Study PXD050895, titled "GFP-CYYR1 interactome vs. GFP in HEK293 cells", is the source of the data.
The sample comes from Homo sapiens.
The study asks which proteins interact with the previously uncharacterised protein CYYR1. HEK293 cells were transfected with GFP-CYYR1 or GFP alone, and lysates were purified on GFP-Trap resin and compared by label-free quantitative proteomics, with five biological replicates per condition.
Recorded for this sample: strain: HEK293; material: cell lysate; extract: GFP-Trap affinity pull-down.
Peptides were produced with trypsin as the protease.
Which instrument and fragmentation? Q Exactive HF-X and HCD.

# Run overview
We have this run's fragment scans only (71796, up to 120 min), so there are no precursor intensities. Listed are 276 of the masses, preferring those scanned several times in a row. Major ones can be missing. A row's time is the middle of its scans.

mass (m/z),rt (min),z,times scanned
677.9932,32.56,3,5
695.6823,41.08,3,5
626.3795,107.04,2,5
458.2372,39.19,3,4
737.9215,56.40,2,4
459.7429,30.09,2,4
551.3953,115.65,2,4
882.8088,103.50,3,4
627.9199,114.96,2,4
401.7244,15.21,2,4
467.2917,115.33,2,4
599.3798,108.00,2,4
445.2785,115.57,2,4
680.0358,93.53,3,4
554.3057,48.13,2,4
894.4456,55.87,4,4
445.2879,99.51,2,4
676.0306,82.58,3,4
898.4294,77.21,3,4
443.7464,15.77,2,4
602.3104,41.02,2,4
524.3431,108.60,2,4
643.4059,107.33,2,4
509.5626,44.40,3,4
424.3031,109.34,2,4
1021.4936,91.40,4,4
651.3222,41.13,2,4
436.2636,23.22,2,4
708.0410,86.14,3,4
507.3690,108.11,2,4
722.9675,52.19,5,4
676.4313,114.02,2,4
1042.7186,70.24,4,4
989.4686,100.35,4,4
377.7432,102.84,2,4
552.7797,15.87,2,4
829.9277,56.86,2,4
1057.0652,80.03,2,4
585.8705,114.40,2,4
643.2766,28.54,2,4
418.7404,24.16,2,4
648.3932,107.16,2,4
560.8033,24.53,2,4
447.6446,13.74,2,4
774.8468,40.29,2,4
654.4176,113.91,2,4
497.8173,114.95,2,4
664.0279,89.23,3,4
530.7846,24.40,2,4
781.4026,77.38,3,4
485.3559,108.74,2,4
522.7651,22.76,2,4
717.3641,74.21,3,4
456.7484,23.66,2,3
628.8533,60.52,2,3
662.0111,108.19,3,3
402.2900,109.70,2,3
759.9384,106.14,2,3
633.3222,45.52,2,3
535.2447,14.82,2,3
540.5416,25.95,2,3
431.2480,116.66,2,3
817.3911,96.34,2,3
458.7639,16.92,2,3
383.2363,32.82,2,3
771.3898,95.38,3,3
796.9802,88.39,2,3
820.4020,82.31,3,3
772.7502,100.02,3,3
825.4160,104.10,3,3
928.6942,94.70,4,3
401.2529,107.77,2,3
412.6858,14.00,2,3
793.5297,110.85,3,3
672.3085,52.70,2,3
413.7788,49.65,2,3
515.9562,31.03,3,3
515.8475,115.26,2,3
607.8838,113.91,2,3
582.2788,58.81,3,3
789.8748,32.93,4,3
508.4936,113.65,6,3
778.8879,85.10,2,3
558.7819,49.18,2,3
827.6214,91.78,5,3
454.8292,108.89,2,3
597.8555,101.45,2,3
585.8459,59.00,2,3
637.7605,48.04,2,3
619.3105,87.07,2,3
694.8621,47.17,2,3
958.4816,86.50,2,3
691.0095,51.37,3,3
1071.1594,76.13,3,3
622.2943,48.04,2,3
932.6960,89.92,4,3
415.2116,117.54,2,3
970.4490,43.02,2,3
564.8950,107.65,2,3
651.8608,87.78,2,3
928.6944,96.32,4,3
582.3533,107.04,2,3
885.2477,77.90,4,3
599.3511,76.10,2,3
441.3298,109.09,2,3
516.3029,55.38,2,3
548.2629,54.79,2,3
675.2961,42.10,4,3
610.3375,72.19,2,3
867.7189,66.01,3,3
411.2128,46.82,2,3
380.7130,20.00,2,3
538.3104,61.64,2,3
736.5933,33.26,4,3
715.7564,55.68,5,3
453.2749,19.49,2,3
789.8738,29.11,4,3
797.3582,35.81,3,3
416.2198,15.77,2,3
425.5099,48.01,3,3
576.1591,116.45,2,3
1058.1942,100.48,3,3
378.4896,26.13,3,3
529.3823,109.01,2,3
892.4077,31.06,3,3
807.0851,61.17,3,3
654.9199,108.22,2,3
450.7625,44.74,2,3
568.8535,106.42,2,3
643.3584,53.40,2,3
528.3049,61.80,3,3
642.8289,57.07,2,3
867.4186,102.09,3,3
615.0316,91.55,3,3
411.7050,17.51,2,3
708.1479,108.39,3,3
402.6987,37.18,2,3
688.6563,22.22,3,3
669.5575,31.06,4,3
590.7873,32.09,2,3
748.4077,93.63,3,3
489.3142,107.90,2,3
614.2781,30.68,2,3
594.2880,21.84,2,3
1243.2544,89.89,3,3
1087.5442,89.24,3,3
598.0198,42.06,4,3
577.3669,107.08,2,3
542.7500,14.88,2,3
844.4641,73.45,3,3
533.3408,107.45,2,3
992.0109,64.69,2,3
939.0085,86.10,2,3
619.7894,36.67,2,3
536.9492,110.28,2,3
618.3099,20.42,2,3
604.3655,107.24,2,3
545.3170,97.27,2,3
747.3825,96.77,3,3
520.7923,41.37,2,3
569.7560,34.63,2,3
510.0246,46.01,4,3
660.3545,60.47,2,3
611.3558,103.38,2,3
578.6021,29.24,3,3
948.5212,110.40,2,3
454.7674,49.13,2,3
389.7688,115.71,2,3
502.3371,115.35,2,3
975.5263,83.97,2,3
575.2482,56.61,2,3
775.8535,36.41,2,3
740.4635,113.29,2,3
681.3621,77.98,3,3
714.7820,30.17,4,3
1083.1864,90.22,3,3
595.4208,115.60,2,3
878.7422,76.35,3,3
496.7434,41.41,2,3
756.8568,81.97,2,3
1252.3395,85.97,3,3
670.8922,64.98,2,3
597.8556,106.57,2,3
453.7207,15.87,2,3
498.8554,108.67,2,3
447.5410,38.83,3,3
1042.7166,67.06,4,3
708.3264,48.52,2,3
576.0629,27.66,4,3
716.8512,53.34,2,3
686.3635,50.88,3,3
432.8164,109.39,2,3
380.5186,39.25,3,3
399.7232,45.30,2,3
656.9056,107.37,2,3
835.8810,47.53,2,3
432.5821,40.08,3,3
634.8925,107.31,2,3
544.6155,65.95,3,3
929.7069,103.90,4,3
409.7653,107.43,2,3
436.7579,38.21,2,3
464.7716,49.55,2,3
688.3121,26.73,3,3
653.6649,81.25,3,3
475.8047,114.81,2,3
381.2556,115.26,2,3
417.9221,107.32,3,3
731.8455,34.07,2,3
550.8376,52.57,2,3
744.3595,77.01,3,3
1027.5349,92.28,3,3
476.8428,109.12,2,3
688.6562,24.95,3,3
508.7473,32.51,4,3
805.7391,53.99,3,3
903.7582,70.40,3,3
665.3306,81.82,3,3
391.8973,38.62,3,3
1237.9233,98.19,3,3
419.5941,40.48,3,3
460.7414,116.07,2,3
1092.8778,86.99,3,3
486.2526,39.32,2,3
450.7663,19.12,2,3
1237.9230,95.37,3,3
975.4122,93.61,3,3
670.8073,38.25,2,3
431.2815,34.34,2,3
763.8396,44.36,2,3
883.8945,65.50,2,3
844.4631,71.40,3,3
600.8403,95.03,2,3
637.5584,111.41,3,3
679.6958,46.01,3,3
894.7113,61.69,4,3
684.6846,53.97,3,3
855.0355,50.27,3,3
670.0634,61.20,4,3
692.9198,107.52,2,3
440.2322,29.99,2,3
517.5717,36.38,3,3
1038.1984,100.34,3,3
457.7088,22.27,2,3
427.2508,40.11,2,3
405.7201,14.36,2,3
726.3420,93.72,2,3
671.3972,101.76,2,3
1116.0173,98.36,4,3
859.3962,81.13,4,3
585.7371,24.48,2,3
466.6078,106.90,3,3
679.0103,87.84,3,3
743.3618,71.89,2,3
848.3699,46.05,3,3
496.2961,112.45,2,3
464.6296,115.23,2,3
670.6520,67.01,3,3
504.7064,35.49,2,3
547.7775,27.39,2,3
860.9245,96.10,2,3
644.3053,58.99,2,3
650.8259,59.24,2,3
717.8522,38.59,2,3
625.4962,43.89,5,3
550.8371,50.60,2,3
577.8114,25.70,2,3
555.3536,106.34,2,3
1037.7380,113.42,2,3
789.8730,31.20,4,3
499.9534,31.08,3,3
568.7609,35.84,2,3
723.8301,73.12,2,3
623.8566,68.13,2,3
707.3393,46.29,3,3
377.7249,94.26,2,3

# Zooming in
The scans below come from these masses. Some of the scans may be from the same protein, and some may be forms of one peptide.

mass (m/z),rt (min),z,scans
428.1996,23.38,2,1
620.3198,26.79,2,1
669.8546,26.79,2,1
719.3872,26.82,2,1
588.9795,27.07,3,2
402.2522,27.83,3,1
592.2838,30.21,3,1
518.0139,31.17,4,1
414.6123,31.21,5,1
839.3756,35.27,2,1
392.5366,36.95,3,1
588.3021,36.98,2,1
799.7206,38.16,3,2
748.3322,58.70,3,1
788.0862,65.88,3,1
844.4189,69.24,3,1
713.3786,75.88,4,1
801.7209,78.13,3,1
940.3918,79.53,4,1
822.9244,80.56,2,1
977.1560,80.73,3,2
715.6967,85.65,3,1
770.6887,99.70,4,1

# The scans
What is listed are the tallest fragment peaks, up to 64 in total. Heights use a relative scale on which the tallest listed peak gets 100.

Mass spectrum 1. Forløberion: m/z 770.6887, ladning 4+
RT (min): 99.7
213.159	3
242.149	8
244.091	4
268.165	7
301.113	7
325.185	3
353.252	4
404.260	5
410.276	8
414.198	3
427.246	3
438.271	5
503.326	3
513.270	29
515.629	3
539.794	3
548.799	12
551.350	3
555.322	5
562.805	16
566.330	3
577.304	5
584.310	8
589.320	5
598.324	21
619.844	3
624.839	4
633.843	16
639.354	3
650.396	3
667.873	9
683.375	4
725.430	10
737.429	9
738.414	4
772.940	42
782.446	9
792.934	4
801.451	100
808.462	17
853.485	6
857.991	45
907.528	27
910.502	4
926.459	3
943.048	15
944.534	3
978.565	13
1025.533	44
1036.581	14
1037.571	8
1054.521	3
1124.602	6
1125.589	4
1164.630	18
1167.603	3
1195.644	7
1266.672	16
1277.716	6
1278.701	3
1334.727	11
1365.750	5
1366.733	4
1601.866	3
Fragment matches: {"404.260": "y3", "503.326": "y4", "650.396": "y5", "737.429": "y6", "808.462": "y7", "907.528": "y8", "1036.581": "y9", "1164.630": "y10", "1277.716": "y11", "639.354": "y11++", "1334.727": "y12", "667.873": "y12++", "772.940": "y14++", "515.629": "y14+++", "801.451": "y15++", "857.991": "y16++", "943.048": "y18++", "978.565": "y19++", "213.159": "b2", "555.322": "b5", "725.430": "b7", "782.446": "b8", "853.485": "b9", "427.246": "b9++", "910.502": "b10", "1025.533": "b11", "513.270": "b11++", "1124.602": "b12", "562.805": "b12++", "1195.644": "b13", "598.324": "b13++", "1266.672": "b14", "633.843": "b14++", "1365.750": "b15", "683.375": "b15++", "792.934": "y15-NH3++", "589.320": "b13-H2O++", "624.839": "b14-H2O++", "242.149": "int. LQ", "244.091": "int. ADG", "268.165": "int. LGP", "301.113": "int. GAGD", "325.185": "int. GPLG"}
First choice: VLRADGLGAGDVAAVLGPLGLQEVASFVTKR
Confidence: near certain, 99%

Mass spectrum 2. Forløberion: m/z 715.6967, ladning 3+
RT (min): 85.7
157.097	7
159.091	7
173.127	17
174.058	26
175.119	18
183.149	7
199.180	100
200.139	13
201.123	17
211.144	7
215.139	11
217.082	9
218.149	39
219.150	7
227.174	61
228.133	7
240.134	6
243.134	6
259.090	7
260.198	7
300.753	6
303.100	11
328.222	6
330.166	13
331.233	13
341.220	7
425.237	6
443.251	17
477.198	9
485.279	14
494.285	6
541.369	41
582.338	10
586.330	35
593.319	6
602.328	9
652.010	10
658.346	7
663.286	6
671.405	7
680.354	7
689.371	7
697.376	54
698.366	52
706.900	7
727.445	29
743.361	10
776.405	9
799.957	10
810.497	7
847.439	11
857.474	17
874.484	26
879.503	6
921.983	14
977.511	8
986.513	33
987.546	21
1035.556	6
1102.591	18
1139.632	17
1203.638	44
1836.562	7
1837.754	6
Fragment matches: {"260.198": "y2", "671.405": "y11++", "799.957": "y13++", "857.474": "y14++", "921.983": "y15++", "986.513": "y16++", "174.058": "b1", "303.100": "b2", "977.511": "y16-H2O++"}
First choice: [Acetyl]-MEEDQELERKAIEELLK
Confidence: very likely, 90%

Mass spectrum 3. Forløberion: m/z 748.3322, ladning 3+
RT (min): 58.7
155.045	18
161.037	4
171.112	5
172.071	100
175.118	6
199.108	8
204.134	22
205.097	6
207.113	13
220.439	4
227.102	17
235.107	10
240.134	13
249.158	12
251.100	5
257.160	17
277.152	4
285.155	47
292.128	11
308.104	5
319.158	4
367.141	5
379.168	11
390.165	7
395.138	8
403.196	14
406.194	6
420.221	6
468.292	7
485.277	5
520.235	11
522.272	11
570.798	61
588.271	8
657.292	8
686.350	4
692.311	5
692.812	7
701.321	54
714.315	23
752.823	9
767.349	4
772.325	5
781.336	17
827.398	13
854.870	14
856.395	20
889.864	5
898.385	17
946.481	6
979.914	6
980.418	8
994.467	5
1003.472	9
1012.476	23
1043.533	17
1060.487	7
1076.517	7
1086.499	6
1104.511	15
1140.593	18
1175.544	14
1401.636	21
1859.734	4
Fragment matches: {"204.134": "y2", "319.158": "y3", "406.194": "y4", "520.235": "y5", "657.292": "y6", "714.315": "y7", "827.398": "y8", "1012.476": "y10", "1175.544": "y11", "588.271": "y11++", "1401.636": "y13", "701.321": "y13++", "752.823": "y14++", "781.336": "y15++", "854.870": "y16++", "898.385": "y17++", "979.914": "y18++", "172.071": "b2", "285.155": "b3", "994.467": "y10-H2O", "692.311": "y13-H2O++", "692.812": "y13-NH3++", "772.325": "y15-H2O++", "155.045": "b2-NH3", "257.160": "a3", "161.037": "int. GC", "171.112": "int. LG", "199.108": "int. PE-CO", "205.097": "int. FG", "207.113": "int. SF-CO", "227.102": "int. PE", "235.107": "int. SF", "249.158": "int. LY-CO", "251.100": "int. YS", "277.152": "int. LY", "292.128": "int. SFG", "308.104": "int. FGC", "390.165": "int. PEY", "395.138": "int. SFGC", "980.418": "y18++ isotope"}
First choice: GNLYSFGCPEYGQLGHNSDGK
Confidence: near certain, 99%
Probably mixed in: AAREECPVFTPPGGETLDQVK/3 at m/z 748.70, with b8 856.395, y9 946.481, y10 1043.533, b10 1104.511, y11 1140.593

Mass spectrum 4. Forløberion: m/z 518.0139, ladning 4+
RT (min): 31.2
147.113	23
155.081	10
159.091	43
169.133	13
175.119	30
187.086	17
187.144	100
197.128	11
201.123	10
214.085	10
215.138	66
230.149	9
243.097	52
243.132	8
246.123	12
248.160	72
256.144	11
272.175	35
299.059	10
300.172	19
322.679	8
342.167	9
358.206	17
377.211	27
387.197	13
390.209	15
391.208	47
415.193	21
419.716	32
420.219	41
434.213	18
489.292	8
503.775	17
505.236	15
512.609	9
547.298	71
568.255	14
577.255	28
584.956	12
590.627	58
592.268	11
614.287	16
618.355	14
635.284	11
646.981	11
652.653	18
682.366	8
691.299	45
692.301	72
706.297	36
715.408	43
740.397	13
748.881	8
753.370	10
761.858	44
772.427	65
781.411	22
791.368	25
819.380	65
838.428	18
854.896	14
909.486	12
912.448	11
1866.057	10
Fragment matches: {"147.113": "y1", "248.160": "y2", "614.287": "y6", "243.132": "y7+++", "912.448": "y9", "748.881": "y14++", "590.627": "y16+++", "652.653": "y17+++", "300.172": "b2", "230.149": "y2-H2O", "272.175": "a2", "159.091": "W immonium"}
First choice: LWSWGRNEKGQLGHGDTK
Confidence: near certain, 99%
Probably mixed in: RYNIPHGPVVGSTR/3 at m/z 518.28, with y1 175.119, y4 420.219, b3 434.213, b4 547.298, y6 618.355, y7 715.408, y8 772.427, b6 781.411, b7 838.428, y9 909.486

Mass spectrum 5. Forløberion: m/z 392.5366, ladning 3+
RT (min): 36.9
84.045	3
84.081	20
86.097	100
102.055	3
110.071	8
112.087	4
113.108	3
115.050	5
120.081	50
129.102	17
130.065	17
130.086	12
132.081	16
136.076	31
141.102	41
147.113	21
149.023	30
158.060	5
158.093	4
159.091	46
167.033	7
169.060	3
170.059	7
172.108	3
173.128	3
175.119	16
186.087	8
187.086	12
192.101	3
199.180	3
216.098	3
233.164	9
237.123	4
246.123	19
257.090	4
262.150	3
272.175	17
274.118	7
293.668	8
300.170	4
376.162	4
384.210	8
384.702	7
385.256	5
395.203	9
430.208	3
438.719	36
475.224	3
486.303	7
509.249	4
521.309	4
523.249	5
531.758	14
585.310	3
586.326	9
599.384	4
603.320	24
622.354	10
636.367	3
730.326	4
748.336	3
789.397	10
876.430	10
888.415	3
Fragment matches: {"147.113": "y1", "603.320": "y5", "789.397": "y6", "395.203": "y6++", "876.430": "y7", "438.719": "y7++", "531.758": "y8++", "300.170": "b2", "129.102": "y1-H2O", "130.086": "y1-NH3", "187.086": "y3-NH3++", "585.310": "y5-H2O", "430.208": "y7-NH3++", "523.249": "y8-NH3++", "384.702": "b6-H2O++", "272.175": "a2", "246.123": "int. WS-CO", "274.118": "int. WS", "84.045": "E-H2O immonium", "84.081": "K-NH3 immonium", "86.097": "L/I immonium", "102.055": "E immonium", "112.087": "R-NH3 immonium", "159.091": "W immonium"}
First choice: LWSWGRNEK
Confidence: near certain, 99%

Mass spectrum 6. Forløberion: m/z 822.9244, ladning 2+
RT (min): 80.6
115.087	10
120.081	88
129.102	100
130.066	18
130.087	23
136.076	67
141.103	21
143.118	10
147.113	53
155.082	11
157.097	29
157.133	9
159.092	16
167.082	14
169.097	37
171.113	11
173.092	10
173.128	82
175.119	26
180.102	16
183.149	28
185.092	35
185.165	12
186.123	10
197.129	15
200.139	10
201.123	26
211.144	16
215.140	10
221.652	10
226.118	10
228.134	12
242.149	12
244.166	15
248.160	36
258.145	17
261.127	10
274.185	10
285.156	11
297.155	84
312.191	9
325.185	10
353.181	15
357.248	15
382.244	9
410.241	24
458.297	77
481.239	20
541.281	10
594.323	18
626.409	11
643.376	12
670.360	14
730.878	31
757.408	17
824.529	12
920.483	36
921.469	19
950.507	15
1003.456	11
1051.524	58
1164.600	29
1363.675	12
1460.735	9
Fragment matches: {"147.113": "y1", "248.160": "y2", "458.297": "y4", "643.376": "y6", "757.408": "y7", "920.483": "y8", "1051.524": "y9", "1164.600": "y10", "1460.735": "y13", "730.878": "y13++", "185.092": "b2", "353.181": "b4", "481.239": "b5", "594.323": "b6", "129.102": "y1-H2O", "130.087": "y1-NH3", "167.082": "b2-H2O", "157.097": "a2", "325.185": "a4", "297.155": "int. PAQ", "312.191": "int. PIT", "410.241": "int. PAQI", "541.281": "int. PAQIM", "136.076": "Y immonium"}
First choice: PSPAQIMYNGQPITK
Confidence: near certain, 99%

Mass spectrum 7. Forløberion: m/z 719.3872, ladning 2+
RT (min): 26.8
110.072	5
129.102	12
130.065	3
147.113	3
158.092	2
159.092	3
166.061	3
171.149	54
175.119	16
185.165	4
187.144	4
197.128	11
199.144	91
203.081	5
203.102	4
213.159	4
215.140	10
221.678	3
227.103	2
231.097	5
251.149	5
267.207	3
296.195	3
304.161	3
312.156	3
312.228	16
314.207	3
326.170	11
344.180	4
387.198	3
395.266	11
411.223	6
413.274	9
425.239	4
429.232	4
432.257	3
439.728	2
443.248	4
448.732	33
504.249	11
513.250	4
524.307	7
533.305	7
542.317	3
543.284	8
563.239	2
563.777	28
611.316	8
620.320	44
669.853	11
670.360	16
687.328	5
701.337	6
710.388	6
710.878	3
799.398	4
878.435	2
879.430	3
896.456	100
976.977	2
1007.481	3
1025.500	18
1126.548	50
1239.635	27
Fragment matches: {"175.119": "y1", "304.161": "y2", "432.257": "y3", "533.305": "y4", "670.360": "y5", "799.398": "y6", "896.456": "y7", "448.732": "y7++", "1025.500": "y8", "513.250": "y8++", "1126.548": "y9", "563.777": "y9++", "1239.635": "y10", "620.320": "y10++", "669.853": "y11++", "199.144": "b2", "312.228": "b3", "413.274": "b4", "542.317": "b5", "158.092": "y1-NH3", "879.430": "y7-NH3", "439.728": "y7-H2O++", "1007.481": "y8-H2O", "504.249": "y8-H2O++", "611.316": "y10-H2O++", "395.266": "b4-H2O", "524.307": "b5-H2O", "171.149": "a2", "710.388": "parent-H2O++", "710.878": "parent-NH3++", "185.165": "int. VI-CO", "187.144": "int. IT-CO", "197.128": "int. IT-H2O", "203.102": "int. TE-CO", "213.159": "int. VI", "215.140": "int. IT", "227.103": "int. EP", "231.097": "int. TE", "296.195": "int. VIT-H2O", "314.207": "int. VIT", "326.170": "int. ITE-H2O", "344.180": "int. ITE", "443.248": "int. VITE", "110.072": "H immonium"}
First choice: VVITEPEHTKER
Confidence: near certain, 99%

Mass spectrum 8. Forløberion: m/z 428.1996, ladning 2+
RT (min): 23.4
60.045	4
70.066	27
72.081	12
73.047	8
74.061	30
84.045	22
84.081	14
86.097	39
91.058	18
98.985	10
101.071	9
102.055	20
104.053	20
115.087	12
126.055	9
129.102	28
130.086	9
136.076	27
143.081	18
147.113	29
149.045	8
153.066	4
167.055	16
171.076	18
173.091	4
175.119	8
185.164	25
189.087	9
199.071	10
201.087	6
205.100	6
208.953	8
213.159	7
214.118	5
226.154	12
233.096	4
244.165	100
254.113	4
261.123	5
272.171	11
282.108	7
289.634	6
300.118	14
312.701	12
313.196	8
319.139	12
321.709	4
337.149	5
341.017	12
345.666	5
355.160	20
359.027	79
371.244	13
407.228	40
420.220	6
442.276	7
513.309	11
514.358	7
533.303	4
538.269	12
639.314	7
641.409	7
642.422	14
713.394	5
Fragment matches: {"147.113": "y1", "244.165": "y2", "407.228": "y3", "538.269": "y4", "639.314": "y5", "129.102": "y1-H2O", "130.086": "y1-NH3", "226.154": "y2-H2O", "261.123": "y4-NH3++", "355.160": "y6-NH3++", "199.071": "b2-H2O", "300.118": "b3-H2O", "102.055": "a1", "189.087": "a2", "60.045": "S immonium", "70.066": "P immonium", "74.061": "T immonium", "84.045": "E-H2O immonium", "84.081": "K-NH3 immonium", "104.053": "M immonium", "136.076": "Y immonium"}
First choice: ESTMYPK
Confidence: near certain, 99%
Probably mixed in: AAAEAAVPR/2 at m/z 428.24, with b2 143.081, y1 175.119, b3 214.118, y2 272.171, y4 442.276, y5 513.309, y7 713.394

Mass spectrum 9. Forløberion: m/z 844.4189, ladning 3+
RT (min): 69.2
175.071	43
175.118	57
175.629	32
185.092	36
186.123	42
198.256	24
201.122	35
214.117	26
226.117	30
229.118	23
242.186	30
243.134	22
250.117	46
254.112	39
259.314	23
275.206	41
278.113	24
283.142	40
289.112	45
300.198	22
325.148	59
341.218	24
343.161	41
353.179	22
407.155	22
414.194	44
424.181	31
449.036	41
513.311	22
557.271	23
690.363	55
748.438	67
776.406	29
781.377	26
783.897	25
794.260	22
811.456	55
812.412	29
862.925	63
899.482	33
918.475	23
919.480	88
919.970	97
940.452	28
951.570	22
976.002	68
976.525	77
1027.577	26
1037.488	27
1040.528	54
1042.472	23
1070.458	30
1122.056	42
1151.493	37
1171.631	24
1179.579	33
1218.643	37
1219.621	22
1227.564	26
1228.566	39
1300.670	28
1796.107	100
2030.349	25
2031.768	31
Fragment matches: {"275.206": "y2", "951.570": "y8", "1171.631": "y10", "1300.670": "y11", "783.897": "y13++", "812.412": "y14++", "862.925": "y15++", "919.480": "y16++", "976.002": "y17++", "1040.528": "y18++", "1122.056": "y19++", "175.071": "b2", "289.112": "b3"}
First choice: SSNYEIITGHEEGYFTAIMLKK
Confidence: very likely, 90%

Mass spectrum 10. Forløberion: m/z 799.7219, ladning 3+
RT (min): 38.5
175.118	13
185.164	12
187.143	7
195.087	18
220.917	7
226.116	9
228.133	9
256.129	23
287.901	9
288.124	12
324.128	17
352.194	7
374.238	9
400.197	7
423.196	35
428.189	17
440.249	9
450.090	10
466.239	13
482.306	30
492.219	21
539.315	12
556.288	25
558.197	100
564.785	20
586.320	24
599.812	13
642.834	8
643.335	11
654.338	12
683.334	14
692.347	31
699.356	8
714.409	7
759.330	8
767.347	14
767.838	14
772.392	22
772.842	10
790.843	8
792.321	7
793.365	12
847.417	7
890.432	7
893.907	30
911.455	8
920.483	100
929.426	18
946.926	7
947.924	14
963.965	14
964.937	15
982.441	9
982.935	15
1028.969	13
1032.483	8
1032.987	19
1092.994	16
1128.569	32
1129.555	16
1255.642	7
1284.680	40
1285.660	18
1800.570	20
Fragment matches: {"175.118": "y1", "599.812": "y11++", "893.907": "y17++", "929.426": "y18++", "964.937": "y19++", "1028.969": "y21++", "1092.994": "y23++", "185.164": "a2"}
First choice: LVGAGAAAGESCPDAPRAPQTSSQR
Confidence: very likely, 90%

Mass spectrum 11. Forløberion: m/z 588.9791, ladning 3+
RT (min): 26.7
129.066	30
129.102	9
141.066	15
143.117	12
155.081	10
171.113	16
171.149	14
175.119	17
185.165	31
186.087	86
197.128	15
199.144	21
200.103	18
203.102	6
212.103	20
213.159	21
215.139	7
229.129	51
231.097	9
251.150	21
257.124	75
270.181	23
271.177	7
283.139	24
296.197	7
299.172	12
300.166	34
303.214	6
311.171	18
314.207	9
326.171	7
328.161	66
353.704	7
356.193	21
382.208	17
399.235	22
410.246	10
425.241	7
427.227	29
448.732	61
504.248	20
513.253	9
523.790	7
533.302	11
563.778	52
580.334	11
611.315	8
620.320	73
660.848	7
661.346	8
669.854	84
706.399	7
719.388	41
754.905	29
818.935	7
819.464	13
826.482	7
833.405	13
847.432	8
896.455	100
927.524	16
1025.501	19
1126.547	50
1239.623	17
Relative to scan 7, this peptide measures about 327.16 Da heavier. Recurring here: that scan's y7++, y8, y8++, y9, y9++, y10, y10++ and y11++.
Fragment matches: {"175.119": "y1", "533.302": "y4", "896.455": "y7", "448.732": "y7++", "1025.501": "y8", "513.253": "y8++", "1126.547": "y9", "563.778": "y9++", "1239.623": "y10", "620.320": "y10++", "669.854": "y11++", "719.388": "y12++", "754.905": "y13++", "818.935": "y15++", "129.066": "b2", "186.087": "b3", "257.124": "b4", "328.161": "b5", "427.227": "b6", "504.248": "y8-H2O++", "611.315": "y10-H2O++", "660.848": "y11-H2O++", "661.346": "y11-NH3++", "229.129": "a4", "300.166": "a5", "399.235": "a6", "143.117": "int. AV-CO", "171.113": "int. AV", "171.149": "int. VV-CO", "185.165": "int. VI-CO", "197.128": "int. IT-H2O", "199.144": "int. VV", "200.103": "int. GAA", "203.102": "int. TE-CO", "213.159": "int. VI", "215.139": "int. IT", "231.097": "int. TE", "270.181": "int. AVV", "296.197": "int. VIT-H2O", "299.172": "int. GAAV", "314.207": "int. VIT"}
First choice: AGGAAVVITEPEHTKER
Confidence: near certain, 99%

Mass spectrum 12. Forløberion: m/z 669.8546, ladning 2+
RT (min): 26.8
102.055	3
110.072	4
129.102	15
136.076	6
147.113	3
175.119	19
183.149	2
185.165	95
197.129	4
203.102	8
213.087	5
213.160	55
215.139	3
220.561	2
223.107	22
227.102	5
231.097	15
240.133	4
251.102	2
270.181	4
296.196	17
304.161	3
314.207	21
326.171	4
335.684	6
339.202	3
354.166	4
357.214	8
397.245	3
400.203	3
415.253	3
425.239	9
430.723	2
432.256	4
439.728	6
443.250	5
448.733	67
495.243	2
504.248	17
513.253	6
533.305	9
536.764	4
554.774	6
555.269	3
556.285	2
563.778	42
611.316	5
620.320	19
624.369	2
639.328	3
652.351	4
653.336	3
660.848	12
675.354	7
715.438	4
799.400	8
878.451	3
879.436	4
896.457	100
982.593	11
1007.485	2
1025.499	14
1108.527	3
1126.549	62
Compared with scan 7, this peptide measures about 99.07 Da lighter. Shared peaks include that scan's y6, y7, y7++, y8, y8++, y9, y9++ and y10++. Moved by the same mass: that scan's b3 to 213.160 (b2 here), b4 to 314.207 (b3 here), b5 to 443.250 (b4 here).
Fragment matches: {"175.119": "y1", "304.161": "y2", "432.256": "y3", "533.305": "y4", "335.684": "y5++", "799.400": "y6", "400.203": "y6++", "896.457": "y7", "448.733": "y7++", "1025.499": "y8", "513.253": "y8++", "1126.549": "y9", "563.778": "y9++", "620.320": "y10++", "213.160": "b2", "314.207": "b3", "443.250": "b4", "652.351": "y5-H2O", "653.336": "y5-NH3", "878.451": "y7-H2O", "879.436": "y7-NH3", "439.728": "y7-H2O++", "1007.485": "y8-H2O", "504.248": "y8-H2O++", "1108.527": "y9-H2O", "554.774": "y9-H2O++", "555.269": "y9-NH3++", "611.316": "y10-H2O++", "296.196": "b3-H2O", "425.239": "b4-H2O", "185.165": "a2", "415.253": "a4", "660.848": "parent-H2O++", "197.129": "int. IT-H2O", "203.102": "int. TE-CO", "213.087": "int. TE-H2O", "215.139": "int. IT", "227.102": "int. EP", "231.097": "int. TE", "102.055": "E immonium", "110.072": "H immonium"}
First choice: VITEPEHTKER
Confidence: near certain, 99%

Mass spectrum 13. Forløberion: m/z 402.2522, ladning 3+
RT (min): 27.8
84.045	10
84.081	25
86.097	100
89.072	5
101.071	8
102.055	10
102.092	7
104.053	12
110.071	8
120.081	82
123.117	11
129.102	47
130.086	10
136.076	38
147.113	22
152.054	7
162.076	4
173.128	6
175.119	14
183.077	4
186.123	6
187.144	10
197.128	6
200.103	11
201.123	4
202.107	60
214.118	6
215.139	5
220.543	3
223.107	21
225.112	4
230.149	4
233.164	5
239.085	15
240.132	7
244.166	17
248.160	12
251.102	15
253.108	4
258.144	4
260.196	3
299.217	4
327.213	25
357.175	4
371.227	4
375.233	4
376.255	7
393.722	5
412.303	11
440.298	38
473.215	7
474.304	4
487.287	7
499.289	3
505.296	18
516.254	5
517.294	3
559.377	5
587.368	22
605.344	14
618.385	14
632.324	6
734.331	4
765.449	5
Fragment matches: {"147.113": "y1", "248.160": "y2", "376.255": "y3", "505.296": "y4", "618.385": "y5", "765.449": "y6", "327.213": "b3", "440.298": "b4", "587.368": "b5", "129.102": "y1-H2O", "130.086": "y1-NH3", "230.149": "y2-H2O", "487.287": "y4-H2O", "120.081": "b2-NH3++", "299.217": "a3", "412.303": "a4", "240.132": "int. EK-H2O", "258.144": "int. EK", "371.227": "int. IEK", "84.045": "E-H2O immonium", "84.081": "K-NH3 immonium", "86.097": "L/I immonium", "102.055": "E immonium"}
First choice: RVAIFIEKTK
Confidence: near certain, 99%

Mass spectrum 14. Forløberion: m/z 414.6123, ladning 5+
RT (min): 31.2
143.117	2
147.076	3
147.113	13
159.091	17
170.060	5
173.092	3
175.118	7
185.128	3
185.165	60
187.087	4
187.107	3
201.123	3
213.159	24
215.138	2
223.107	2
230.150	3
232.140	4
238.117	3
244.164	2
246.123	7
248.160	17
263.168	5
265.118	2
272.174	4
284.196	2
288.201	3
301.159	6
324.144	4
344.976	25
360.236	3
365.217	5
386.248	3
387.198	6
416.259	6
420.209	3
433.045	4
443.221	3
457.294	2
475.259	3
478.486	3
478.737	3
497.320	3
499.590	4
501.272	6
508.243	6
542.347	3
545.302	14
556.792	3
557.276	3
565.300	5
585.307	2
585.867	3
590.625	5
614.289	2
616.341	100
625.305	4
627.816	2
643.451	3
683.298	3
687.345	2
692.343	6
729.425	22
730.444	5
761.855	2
Same neutral mass as scan 4, in a different charge state and at about the same time. Recurring here: scan 4's y1, y2, y6 and y16+++.
Fragment matches: {"147.113": "y1", "248.160": "y2", "420.209": "y4", "614.289": "y6", "499.590": "y14+++", "590.625": "y16+++", "387.198": "b3", "230.150": "y2-H2O", "173.092": "y3-H2O++", "272.174": "a2", "159.091": "W immonium"}
First choice: LWSWGRNEKGQLGHGDTK
Confidence: near certain, 99%

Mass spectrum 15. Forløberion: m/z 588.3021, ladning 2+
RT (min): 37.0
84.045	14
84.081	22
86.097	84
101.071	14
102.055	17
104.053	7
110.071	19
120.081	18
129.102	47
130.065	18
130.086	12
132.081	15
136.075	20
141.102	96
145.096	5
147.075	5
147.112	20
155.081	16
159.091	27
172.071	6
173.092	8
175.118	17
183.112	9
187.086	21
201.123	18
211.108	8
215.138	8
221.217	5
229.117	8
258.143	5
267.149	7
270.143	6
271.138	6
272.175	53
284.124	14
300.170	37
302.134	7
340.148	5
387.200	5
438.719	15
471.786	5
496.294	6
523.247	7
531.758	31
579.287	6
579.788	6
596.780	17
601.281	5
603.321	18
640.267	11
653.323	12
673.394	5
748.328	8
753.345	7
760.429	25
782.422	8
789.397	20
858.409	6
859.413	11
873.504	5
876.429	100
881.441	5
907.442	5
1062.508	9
Same neutral mass as scan 5, at another charge and at about the same time. Shared peaks include scan 5's b2, y1, y5, y6, y7, y7++ and y8++.
Fragment matches: {"147.112": "y1", "603.321": "y5", "789.397": "y6", "876.429": "y7", "438.719": "y7++", "1062.508": "y8", "531.758": "y8++", "300.170": "b2", "387.200": "b3", "129.102": "y1-H2O", "130.086": "y1-NH3", "258.143": "y2-H2O", "523.247": "y8-NH3++", "272.175": "a2", "579.788": "parent-NH3++", "84.045": "E-H2O immonium", "84.081": "K-NH3 immonium", "86.097": "L/I immonium", "102.055": "E immonium", "159.091": "W immonium"}
First choice: LWSWGRNEK
Confidence: near certain, 99%

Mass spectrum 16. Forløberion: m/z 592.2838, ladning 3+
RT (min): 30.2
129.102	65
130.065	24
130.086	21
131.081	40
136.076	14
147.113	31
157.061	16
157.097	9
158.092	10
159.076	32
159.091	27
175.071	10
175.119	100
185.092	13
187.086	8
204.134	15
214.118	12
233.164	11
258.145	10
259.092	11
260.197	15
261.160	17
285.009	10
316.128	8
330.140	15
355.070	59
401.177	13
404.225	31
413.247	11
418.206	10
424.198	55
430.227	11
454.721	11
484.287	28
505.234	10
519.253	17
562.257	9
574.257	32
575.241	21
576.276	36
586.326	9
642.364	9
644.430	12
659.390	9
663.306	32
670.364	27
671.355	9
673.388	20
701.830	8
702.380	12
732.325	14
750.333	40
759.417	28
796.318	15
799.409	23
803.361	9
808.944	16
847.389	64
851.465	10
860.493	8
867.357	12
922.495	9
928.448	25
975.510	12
Fragment matches: {"175.119": "y1", "404.225": "y4", "519.253": "y5", "576.276": "y6", "663.306": "y7", "750.333": "y8", "847.389": "y9", "424.198": "y9++", "413.247": "b5", "484.287": "b6", "670.364": "b7", "799.409": "b8", "928.448": "b9", "158.092": "y1-NH3", "732.325": "y8-H2O", "131.081": "int. GT-CO", "157.061": "int. SS-H2O", "157.097": "int. PS-CO", "159.076": "int. GT", "175.071": "int. SS", "185.092": "int. PS", "214.118": "int. AAA", "259.092": "int. EE", "316.128": "int. WE", "159.091": "W immonium"}
First choice: KAAAAAWEEPSSGN[Deamidated]GTAR
Confidence: near certain, 99%

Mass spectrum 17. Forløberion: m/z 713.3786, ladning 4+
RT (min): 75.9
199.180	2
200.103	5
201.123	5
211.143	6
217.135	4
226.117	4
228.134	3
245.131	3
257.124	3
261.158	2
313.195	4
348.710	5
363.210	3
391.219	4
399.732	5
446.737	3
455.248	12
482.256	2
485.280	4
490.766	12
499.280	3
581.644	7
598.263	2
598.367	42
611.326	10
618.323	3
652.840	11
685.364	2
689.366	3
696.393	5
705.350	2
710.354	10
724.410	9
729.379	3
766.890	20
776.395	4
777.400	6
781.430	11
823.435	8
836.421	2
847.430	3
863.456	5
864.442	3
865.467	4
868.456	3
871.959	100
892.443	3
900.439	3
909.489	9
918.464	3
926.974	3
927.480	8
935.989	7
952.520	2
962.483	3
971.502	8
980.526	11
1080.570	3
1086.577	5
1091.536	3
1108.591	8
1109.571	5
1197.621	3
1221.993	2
Fragment matches: {"863.456": "y7", "652.840": "y11++", "710.354": "y12++", "766.890": "y13++", "823.435": "y14++", "871.959": "y15++", "581.644": "y15+++", "935.989": "y16++", "971.502": "y17++", "313.195": "b3", "611.326": "b6", "724.410": "b7", "781.430": "b8", "391.219": "b8++", "909.489": "b9", "455.248": "b9++", "980.526": "b10", "490.766": "b10++", "1108.591": "b11", "927.480": "y16-NH3++", "446.737": "b9-NH3++", "482.256": "b10-NH3++", "200.103": "int. QA", "211.143": "int. PI", "226.117": "int. QP", "228.134": "int. NI", "257.124": "int. GQA"}
First choice: VGRPSNIGQAQPIIDQLAEEARAFNR
Confidence: very likely, 90%

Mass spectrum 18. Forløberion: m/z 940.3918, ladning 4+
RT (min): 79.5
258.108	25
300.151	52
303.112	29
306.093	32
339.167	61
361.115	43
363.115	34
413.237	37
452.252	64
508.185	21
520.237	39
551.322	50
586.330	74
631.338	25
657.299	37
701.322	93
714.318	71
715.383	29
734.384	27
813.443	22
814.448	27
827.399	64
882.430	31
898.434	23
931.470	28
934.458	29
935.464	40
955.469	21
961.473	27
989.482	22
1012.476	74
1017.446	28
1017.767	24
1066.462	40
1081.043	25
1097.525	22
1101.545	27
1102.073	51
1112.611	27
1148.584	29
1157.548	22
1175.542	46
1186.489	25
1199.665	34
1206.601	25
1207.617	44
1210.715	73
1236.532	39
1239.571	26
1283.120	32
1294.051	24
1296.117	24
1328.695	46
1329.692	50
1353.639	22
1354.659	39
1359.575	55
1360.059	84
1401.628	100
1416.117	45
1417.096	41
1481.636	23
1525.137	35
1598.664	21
Fragment matches: {"520.237": "y5", "657.299": "y6", "714.318": "y7", "827.399": "y8", "955.469": "y9", "1012.476": "y10", "1175.542": "y11", "1401.628": "y13", "701.322": "y13++", "1359.575": "y25++", "1416.117": "y26++", "1481.636": "y27++", "1525.137": "y28++", "1598.664": "y29++", "306.093": "b3", "363.115": "b4", "1157.548": "y11-H2O", "258.108": "int. GAE", "303.112": "int. ACGA", "361.115": "int. CGAE"}
First choice: MACGAEFSMIM[Oxidation]D[Dehydrated]CKGNLYSFGCPEYGQLGHNSDGK
Confidence: long shot, 15%
Competing matches: MACGAEFSMIM[Oxidation]DCKGNLYS[Dehydrated]FGCPEYGQLGHNSDGK (long shot, 15%); another sequence or form (likely, 70%)

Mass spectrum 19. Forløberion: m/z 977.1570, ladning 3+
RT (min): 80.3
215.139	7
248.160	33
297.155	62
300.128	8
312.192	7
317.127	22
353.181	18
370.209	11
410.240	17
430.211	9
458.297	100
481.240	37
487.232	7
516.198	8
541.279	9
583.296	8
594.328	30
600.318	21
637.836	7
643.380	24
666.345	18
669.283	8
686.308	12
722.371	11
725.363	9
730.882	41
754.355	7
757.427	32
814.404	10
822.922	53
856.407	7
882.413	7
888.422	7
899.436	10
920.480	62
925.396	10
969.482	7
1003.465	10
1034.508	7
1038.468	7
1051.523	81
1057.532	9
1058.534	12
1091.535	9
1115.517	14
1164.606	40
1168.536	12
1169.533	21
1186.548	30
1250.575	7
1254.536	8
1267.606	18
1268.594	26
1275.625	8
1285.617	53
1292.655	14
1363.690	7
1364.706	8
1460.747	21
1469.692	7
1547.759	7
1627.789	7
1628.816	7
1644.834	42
Against scan 6, the neutral mass is about 1284.61 Da heavier. The peaks in common include scan 6's y2, y4, y6, y8, y9, y10, y13 and y13++. Moved by the same mass: that scan's b2 to 1469.692 (b15 here).
Fragment matches: {"248.160": "y2", "458.297": "y4", "643.380": "y6", "757.427": "y7", "920.480": "y8", "1051.523": "y9", "1164.606": "y10", "1292.655": "y11", "1363.690": "y12", "1460.747": "y13", "730.882": "y13++", "1644.834": "y15", "822.922": "y15++", "317.127": "b3", "430.211": "b4", "487.232": "b5", "600.318": "b6", "899.436": "b9", "1115.517": "b11", "1186.548": "b12", "1285.617": "b13", "1469.692": "b15", "370.209": "y7-H2O++", "1034.508": "y9-NH3", "1275.625": "y11-NH3", "637.836": "y11-H2O++", "722.371": "y13-NH3++", "1627.789": "y15-NH3", "814.404": "y15-NH3++", "583.296": "b6-NH3", "754.355": "b8-NH3", "882.413": "b9-NH3", "1168.536": "b12-H2O", "1169.533": "b12-NH3", "1267.606": "b13-H2O", "1268.594": "b13-NH3", "215.139": "int. IT", "297.155": "int. PAQ", "300.128": "int. GNQ", "312.192": "int. PIT", "353.181": "int. PSPA", "410.240": "int. PAQI", "481.240": "int. PSPAQ", "541.279": "int. PAQIM"}
First choice: MGQLGLGNQTDAVPSPAQIMYNGQPITK
Confidence: near certain, 99%

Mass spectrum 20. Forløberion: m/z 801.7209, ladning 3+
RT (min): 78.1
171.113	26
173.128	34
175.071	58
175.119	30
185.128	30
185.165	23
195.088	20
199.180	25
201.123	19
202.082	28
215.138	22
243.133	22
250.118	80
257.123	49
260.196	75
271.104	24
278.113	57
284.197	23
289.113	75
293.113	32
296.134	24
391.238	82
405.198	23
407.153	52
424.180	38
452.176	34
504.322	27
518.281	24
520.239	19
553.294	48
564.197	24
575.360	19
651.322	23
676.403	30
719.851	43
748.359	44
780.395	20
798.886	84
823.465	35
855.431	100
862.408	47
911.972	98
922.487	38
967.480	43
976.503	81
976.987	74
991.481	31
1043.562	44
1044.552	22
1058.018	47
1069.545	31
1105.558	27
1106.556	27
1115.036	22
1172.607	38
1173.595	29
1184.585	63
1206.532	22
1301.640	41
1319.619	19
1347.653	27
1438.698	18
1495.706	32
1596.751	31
Relative to scan 9, this peptide measures about 128.09 Da lighter. Shared peaks include scan 9's b2 and b3. Shifted by that mass, divided by the ion's charge: scan 9's y8 to 823.465 (y7 here), y13++ to 719.851 (y12++ here), y14++ to 748.359 (y13++ here), y15++ to 798.886 (y14++ here), y16++ to 855.431 (y15++ here).
Fragment matches: {"260.196": "y2", "391.238": "y3", "504.322": "y4", "575.360": "y5", "676.403": "y6", "823.465": "y7", "1043.562": "y9", "1172.607": "y10", "1301.640": "y11", "651.322": "y11++", "1438.698": "y12", "719.851": "y12++", "1495.706": "y13", "748.359": "y13++", "1596.751": "y14", "798.886": "y14++", "855.431": "y15++", "911.972": "y16++", "976.503": "y17++", "1058.018": "y18++", "1115.036": "y19++", "175.071": "b2", "289.113": "b3", "452.176": "b4", "967.480": "y17-H2O++", "271.104": "b3-H2O", "564.197": "b5-NH3", "424.180": "a4", "185.128": "int. AI", "195.088": "int. GH", "202.082": "int. SN", "215.138": "int. IT", "243.133": "int. EI", "250.118": "int. NY-CO", "278.113": "int. NY", "293.113": "int. YE", "296.134": "int. TGH", "407.153": "int. NYE", "520.239": "int. NYEI"}
First choice: SSNYEIITGHEEGYFTAIMLK
Confidence: near certain, 99%

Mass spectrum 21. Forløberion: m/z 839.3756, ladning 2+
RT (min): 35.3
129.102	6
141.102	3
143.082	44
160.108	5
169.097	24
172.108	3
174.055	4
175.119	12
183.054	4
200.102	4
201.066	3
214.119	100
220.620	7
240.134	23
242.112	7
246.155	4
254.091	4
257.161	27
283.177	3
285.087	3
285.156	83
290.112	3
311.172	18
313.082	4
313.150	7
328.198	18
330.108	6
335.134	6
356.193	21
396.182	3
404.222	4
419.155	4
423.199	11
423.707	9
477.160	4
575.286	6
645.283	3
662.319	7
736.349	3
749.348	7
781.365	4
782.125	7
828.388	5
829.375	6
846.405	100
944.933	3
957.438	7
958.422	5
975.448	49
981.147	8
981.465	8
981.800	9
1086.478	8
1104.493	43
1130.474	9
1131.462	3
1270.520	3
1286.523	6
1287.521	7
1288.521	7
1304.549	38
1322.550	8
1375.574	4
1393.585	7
Fragment matches: {"175.119": "y1", "246.155": "y2", "404.222": "y4", "575.286": "y6", "662.319": "y7", "749.348": "y8", "846.405": "y9", "423.707": "y9++", "975.448": "y10", "1104.493": "y11", "1322.550": "y12", "1393.585": "y13", "143.082": "b2", "214.119": "b3", "285.156": "b4", "356.193": "b5", "828.388": "y9-H2O", "829.375": "y9-NH3", "957.438": "y10-H2O", "958.422": "y10-NH3", "1086.478": "y11-H2O", "1304.549": "y12-H2O", "1375.574": "y13-H2O", "257.161": "a4", "328.198": "a5", "290.112": "int. AW[Dioxidation]", "419.155": "int. AW[Dioxidation]E", "477.160": "int. W[Dioxidation]EE"}
First choice: AAAAAW[Dioxidation]EEPSSGNGTAR
Confidence: very likely, 90%

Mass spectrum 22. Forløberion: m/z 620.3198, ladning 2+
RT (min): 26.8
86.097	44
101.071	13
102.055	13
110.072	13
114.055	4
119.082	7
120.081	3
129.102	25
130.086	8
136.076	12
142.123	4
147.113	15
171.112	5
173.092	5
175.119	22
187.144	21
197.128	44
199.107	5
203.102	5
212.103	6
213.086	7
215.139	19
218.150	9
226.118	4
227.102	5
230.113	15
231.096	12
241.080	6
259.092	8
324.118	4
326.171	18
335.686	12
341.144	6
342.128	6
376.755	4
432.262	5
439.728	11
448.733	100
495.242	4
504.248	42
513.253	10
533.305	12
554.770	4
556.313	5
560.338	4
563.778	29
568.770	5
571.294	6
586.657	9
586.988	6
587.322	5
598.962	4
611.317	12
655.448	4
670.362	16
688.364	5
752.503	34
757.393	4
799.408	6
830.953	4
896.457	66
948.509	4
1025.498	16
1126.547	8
Relative to scan 12, the neutral mass is about 99.07 Da lighter. Recurring here: scan 12's y5++, y6, y7, y7++, y8, y8++, y9 and y9++. Shifted by that mass: scan 12's b3 to 215.139 (b2 here).
Fragment matches: {"175.119": "y1", "533.305": "y4", "670.362": "y5", "335.686": "y5++", "799.408": "y6", "896.457": "y7", "448.733": "y7++", "1025.498": "y8", "513.253": "y8++", "1126.547": "y9", "563.778": "y9++", "215.139": "b2", "439.728": "y7-H2O++", "504.248": "y8-H2O++", "554.770": "y9-H2O++", "197.128": "b2-H2O", "326.171": "b3-H2O", "187.144": "a2", "611.317": "parent-H2O++", "199.107": "int. EP-CO", "203.102": "int. TE-CO", "213.086": "int. TE-H2O", "227.102": "int. EP", "231.096": "int. TE", "86.097": "L/I immonium", "102.055": "E immonium", "110.072": "H immonium"}
First choice: ITEPEHTKER
Confidence: near certain, 99%

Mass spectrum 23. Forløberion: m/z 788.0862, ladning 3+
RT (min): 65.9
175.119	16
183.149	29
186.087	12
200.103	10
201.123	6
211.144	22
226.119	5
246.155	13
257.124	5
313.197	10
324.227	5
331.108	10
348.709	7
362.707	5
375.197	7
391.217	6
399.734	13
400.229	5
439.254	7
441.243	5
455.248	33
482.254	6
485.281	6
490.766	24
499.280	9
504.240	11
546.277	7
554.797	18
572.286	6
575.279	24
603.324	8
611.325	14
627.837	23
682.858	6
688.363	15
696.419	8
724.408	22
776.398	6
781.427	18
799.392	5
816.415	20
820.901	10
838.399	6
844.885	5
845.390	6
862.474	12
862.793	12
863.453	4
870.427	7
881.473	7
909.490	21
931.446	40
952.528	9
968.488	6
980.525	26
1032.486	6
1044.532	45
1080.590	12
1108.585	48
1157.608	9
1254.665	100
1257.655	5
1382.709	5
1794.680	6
Relative to scan 17, the neutral mass is about 488.25 Da lighter. Shared peaks include that scan's b7, b8, b8++, b9, b9++, b10, b10++ and b11. Moved by the same mass, divided by the ion's charge: that scan's y15++ to 627.837 (y11++ here).
Fragment matches: {"175.119": "y1", "246.155": "y2", "375.197": "y3", "504.240": "y4", "575.279": "y5", "688.363": "y6", "816.415": "y7", "931.446": "y8", "1044.532": "y9", "1157.608": "y10", "1254.665": "y11", "627.837": "y11++", "1382.709": "y12", "313.197": "b3", "611.325": "b6", "724.408": "b7", "362.707": "b7++", "781.427": "b8", "391.217": "b8++", "909.490": "b9", "455.248": "b9++", "980.525": "b10", "490.766": "b10++", "1108.585": "b11", "554.797": "b11++", "603.324": "b12++", "799.392": "y7-NH3", "682.858": "y12-H2O++", "968.488": "y18-NH3++", "482.254": "b10-NH3++", "546.277": "b11-NH3++", "952.528": "a10", "1080.590": "a11", "183.149": "int. PI-CO", "186.087": "int. GQ", "200.103": "int. QA", "211.144": "int. PI", "226.119": "int. QP", "257.124": "int. GQA", "324.227": "int. PII", "439.254": "int. PIID"}
First choice: VGRPSNIGQAQPIIDQLAEEAR
Confidence: near certain, 99%

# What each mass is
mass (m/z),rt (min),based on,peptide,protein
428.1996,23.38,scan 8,ESTMYPK,RCC2
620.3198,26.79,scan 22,ITEPEHTKER,RCC2
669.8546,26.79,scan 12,VITEPEHTKER,RCC2
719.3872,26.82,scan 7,VVITEPEHTKER,RCC2
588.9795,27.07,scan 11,AGGAAVVITEPEHTKER,RCC2
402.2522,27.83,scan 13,RVAIFIEKTK,RCC2
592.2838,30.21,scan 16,KAAAAAWEEPSSGN[Deamidated]GTAR,RCC2
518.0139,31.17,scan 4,LWSWGRNEKGQLGHGDTK,RCC2
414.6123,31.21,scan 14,LWSWGRNEKGQLGHGDTK,RCC2
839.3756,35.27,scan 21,AAAAAW[Dioxidation]EEPSSGNGTAR,RCC2
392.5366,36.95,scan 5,LWSWGRNEK,RCC2
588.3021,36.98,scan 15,LWSWGRNEK,RCC2
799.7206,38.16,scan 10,LVGAGAAAGESCPDAPRAPQTSSQR,TEPSIN
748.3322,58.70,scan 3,GNLYSFGCPEYGQLGHNSDGK,RCC2
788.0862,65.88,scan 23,VGRPSNIGQAQPIIDQLAEEAR,PUF60
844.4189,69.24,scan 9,SSNYEIITGHEEGYFTAIMLKK,TDP2
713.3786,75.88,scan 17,VGRPSNIGQAQPIIDQLAEEARAFNR,PUF60
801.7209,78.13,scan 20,SSNYEIITGHEEGYFTAIMLK,TDP2
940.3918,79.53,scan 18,MACGAEFSMIM[Oxidation]D[Dehydrated]CKGNLYSFGCPEYGQLGHNSDGK (only a guess),"RCC2, if the peptide is right"
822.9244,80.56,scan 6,PSPAQIMYNGQPITK,RCC2
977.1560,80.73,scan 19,MGQLGLGNQTDAVPSPAQIMYNGQPITK,RCC2
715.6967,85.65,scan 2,[Acetyl]-MEEDQELERKAIEELLK,POLR1D
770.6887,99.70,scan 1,VLRADGLGAGDVAAVLGPLGLQEVASFVTKR,THTPA

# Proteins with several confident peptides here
- Scans 3, 4, 5, 6, 7, 8, 11, 12, 13, 14, 15, 16, 19, 21 and 22: 13 peptides of Protein RCC2 (RCC2, Q9P258). These scans cover residues 5-22, 78-94, 171-188, 231-258, 273-293, 311-320 and 416-422 of its 522 residues. Scan 18 may belong here too.
- Scans 9 and 20: 2 peptides of Tyrosyl-DNA phosphodiesterase 2 (TDP2, O95551). These scans cover residues 165-186 of its 362 residues.
- Scans 17 and 23: 2 peptides of Poly(U)-binding-splicing factor PUF60 (PUF60, Q9UHX1). These scans cover residues 202-227 of its 559 residues.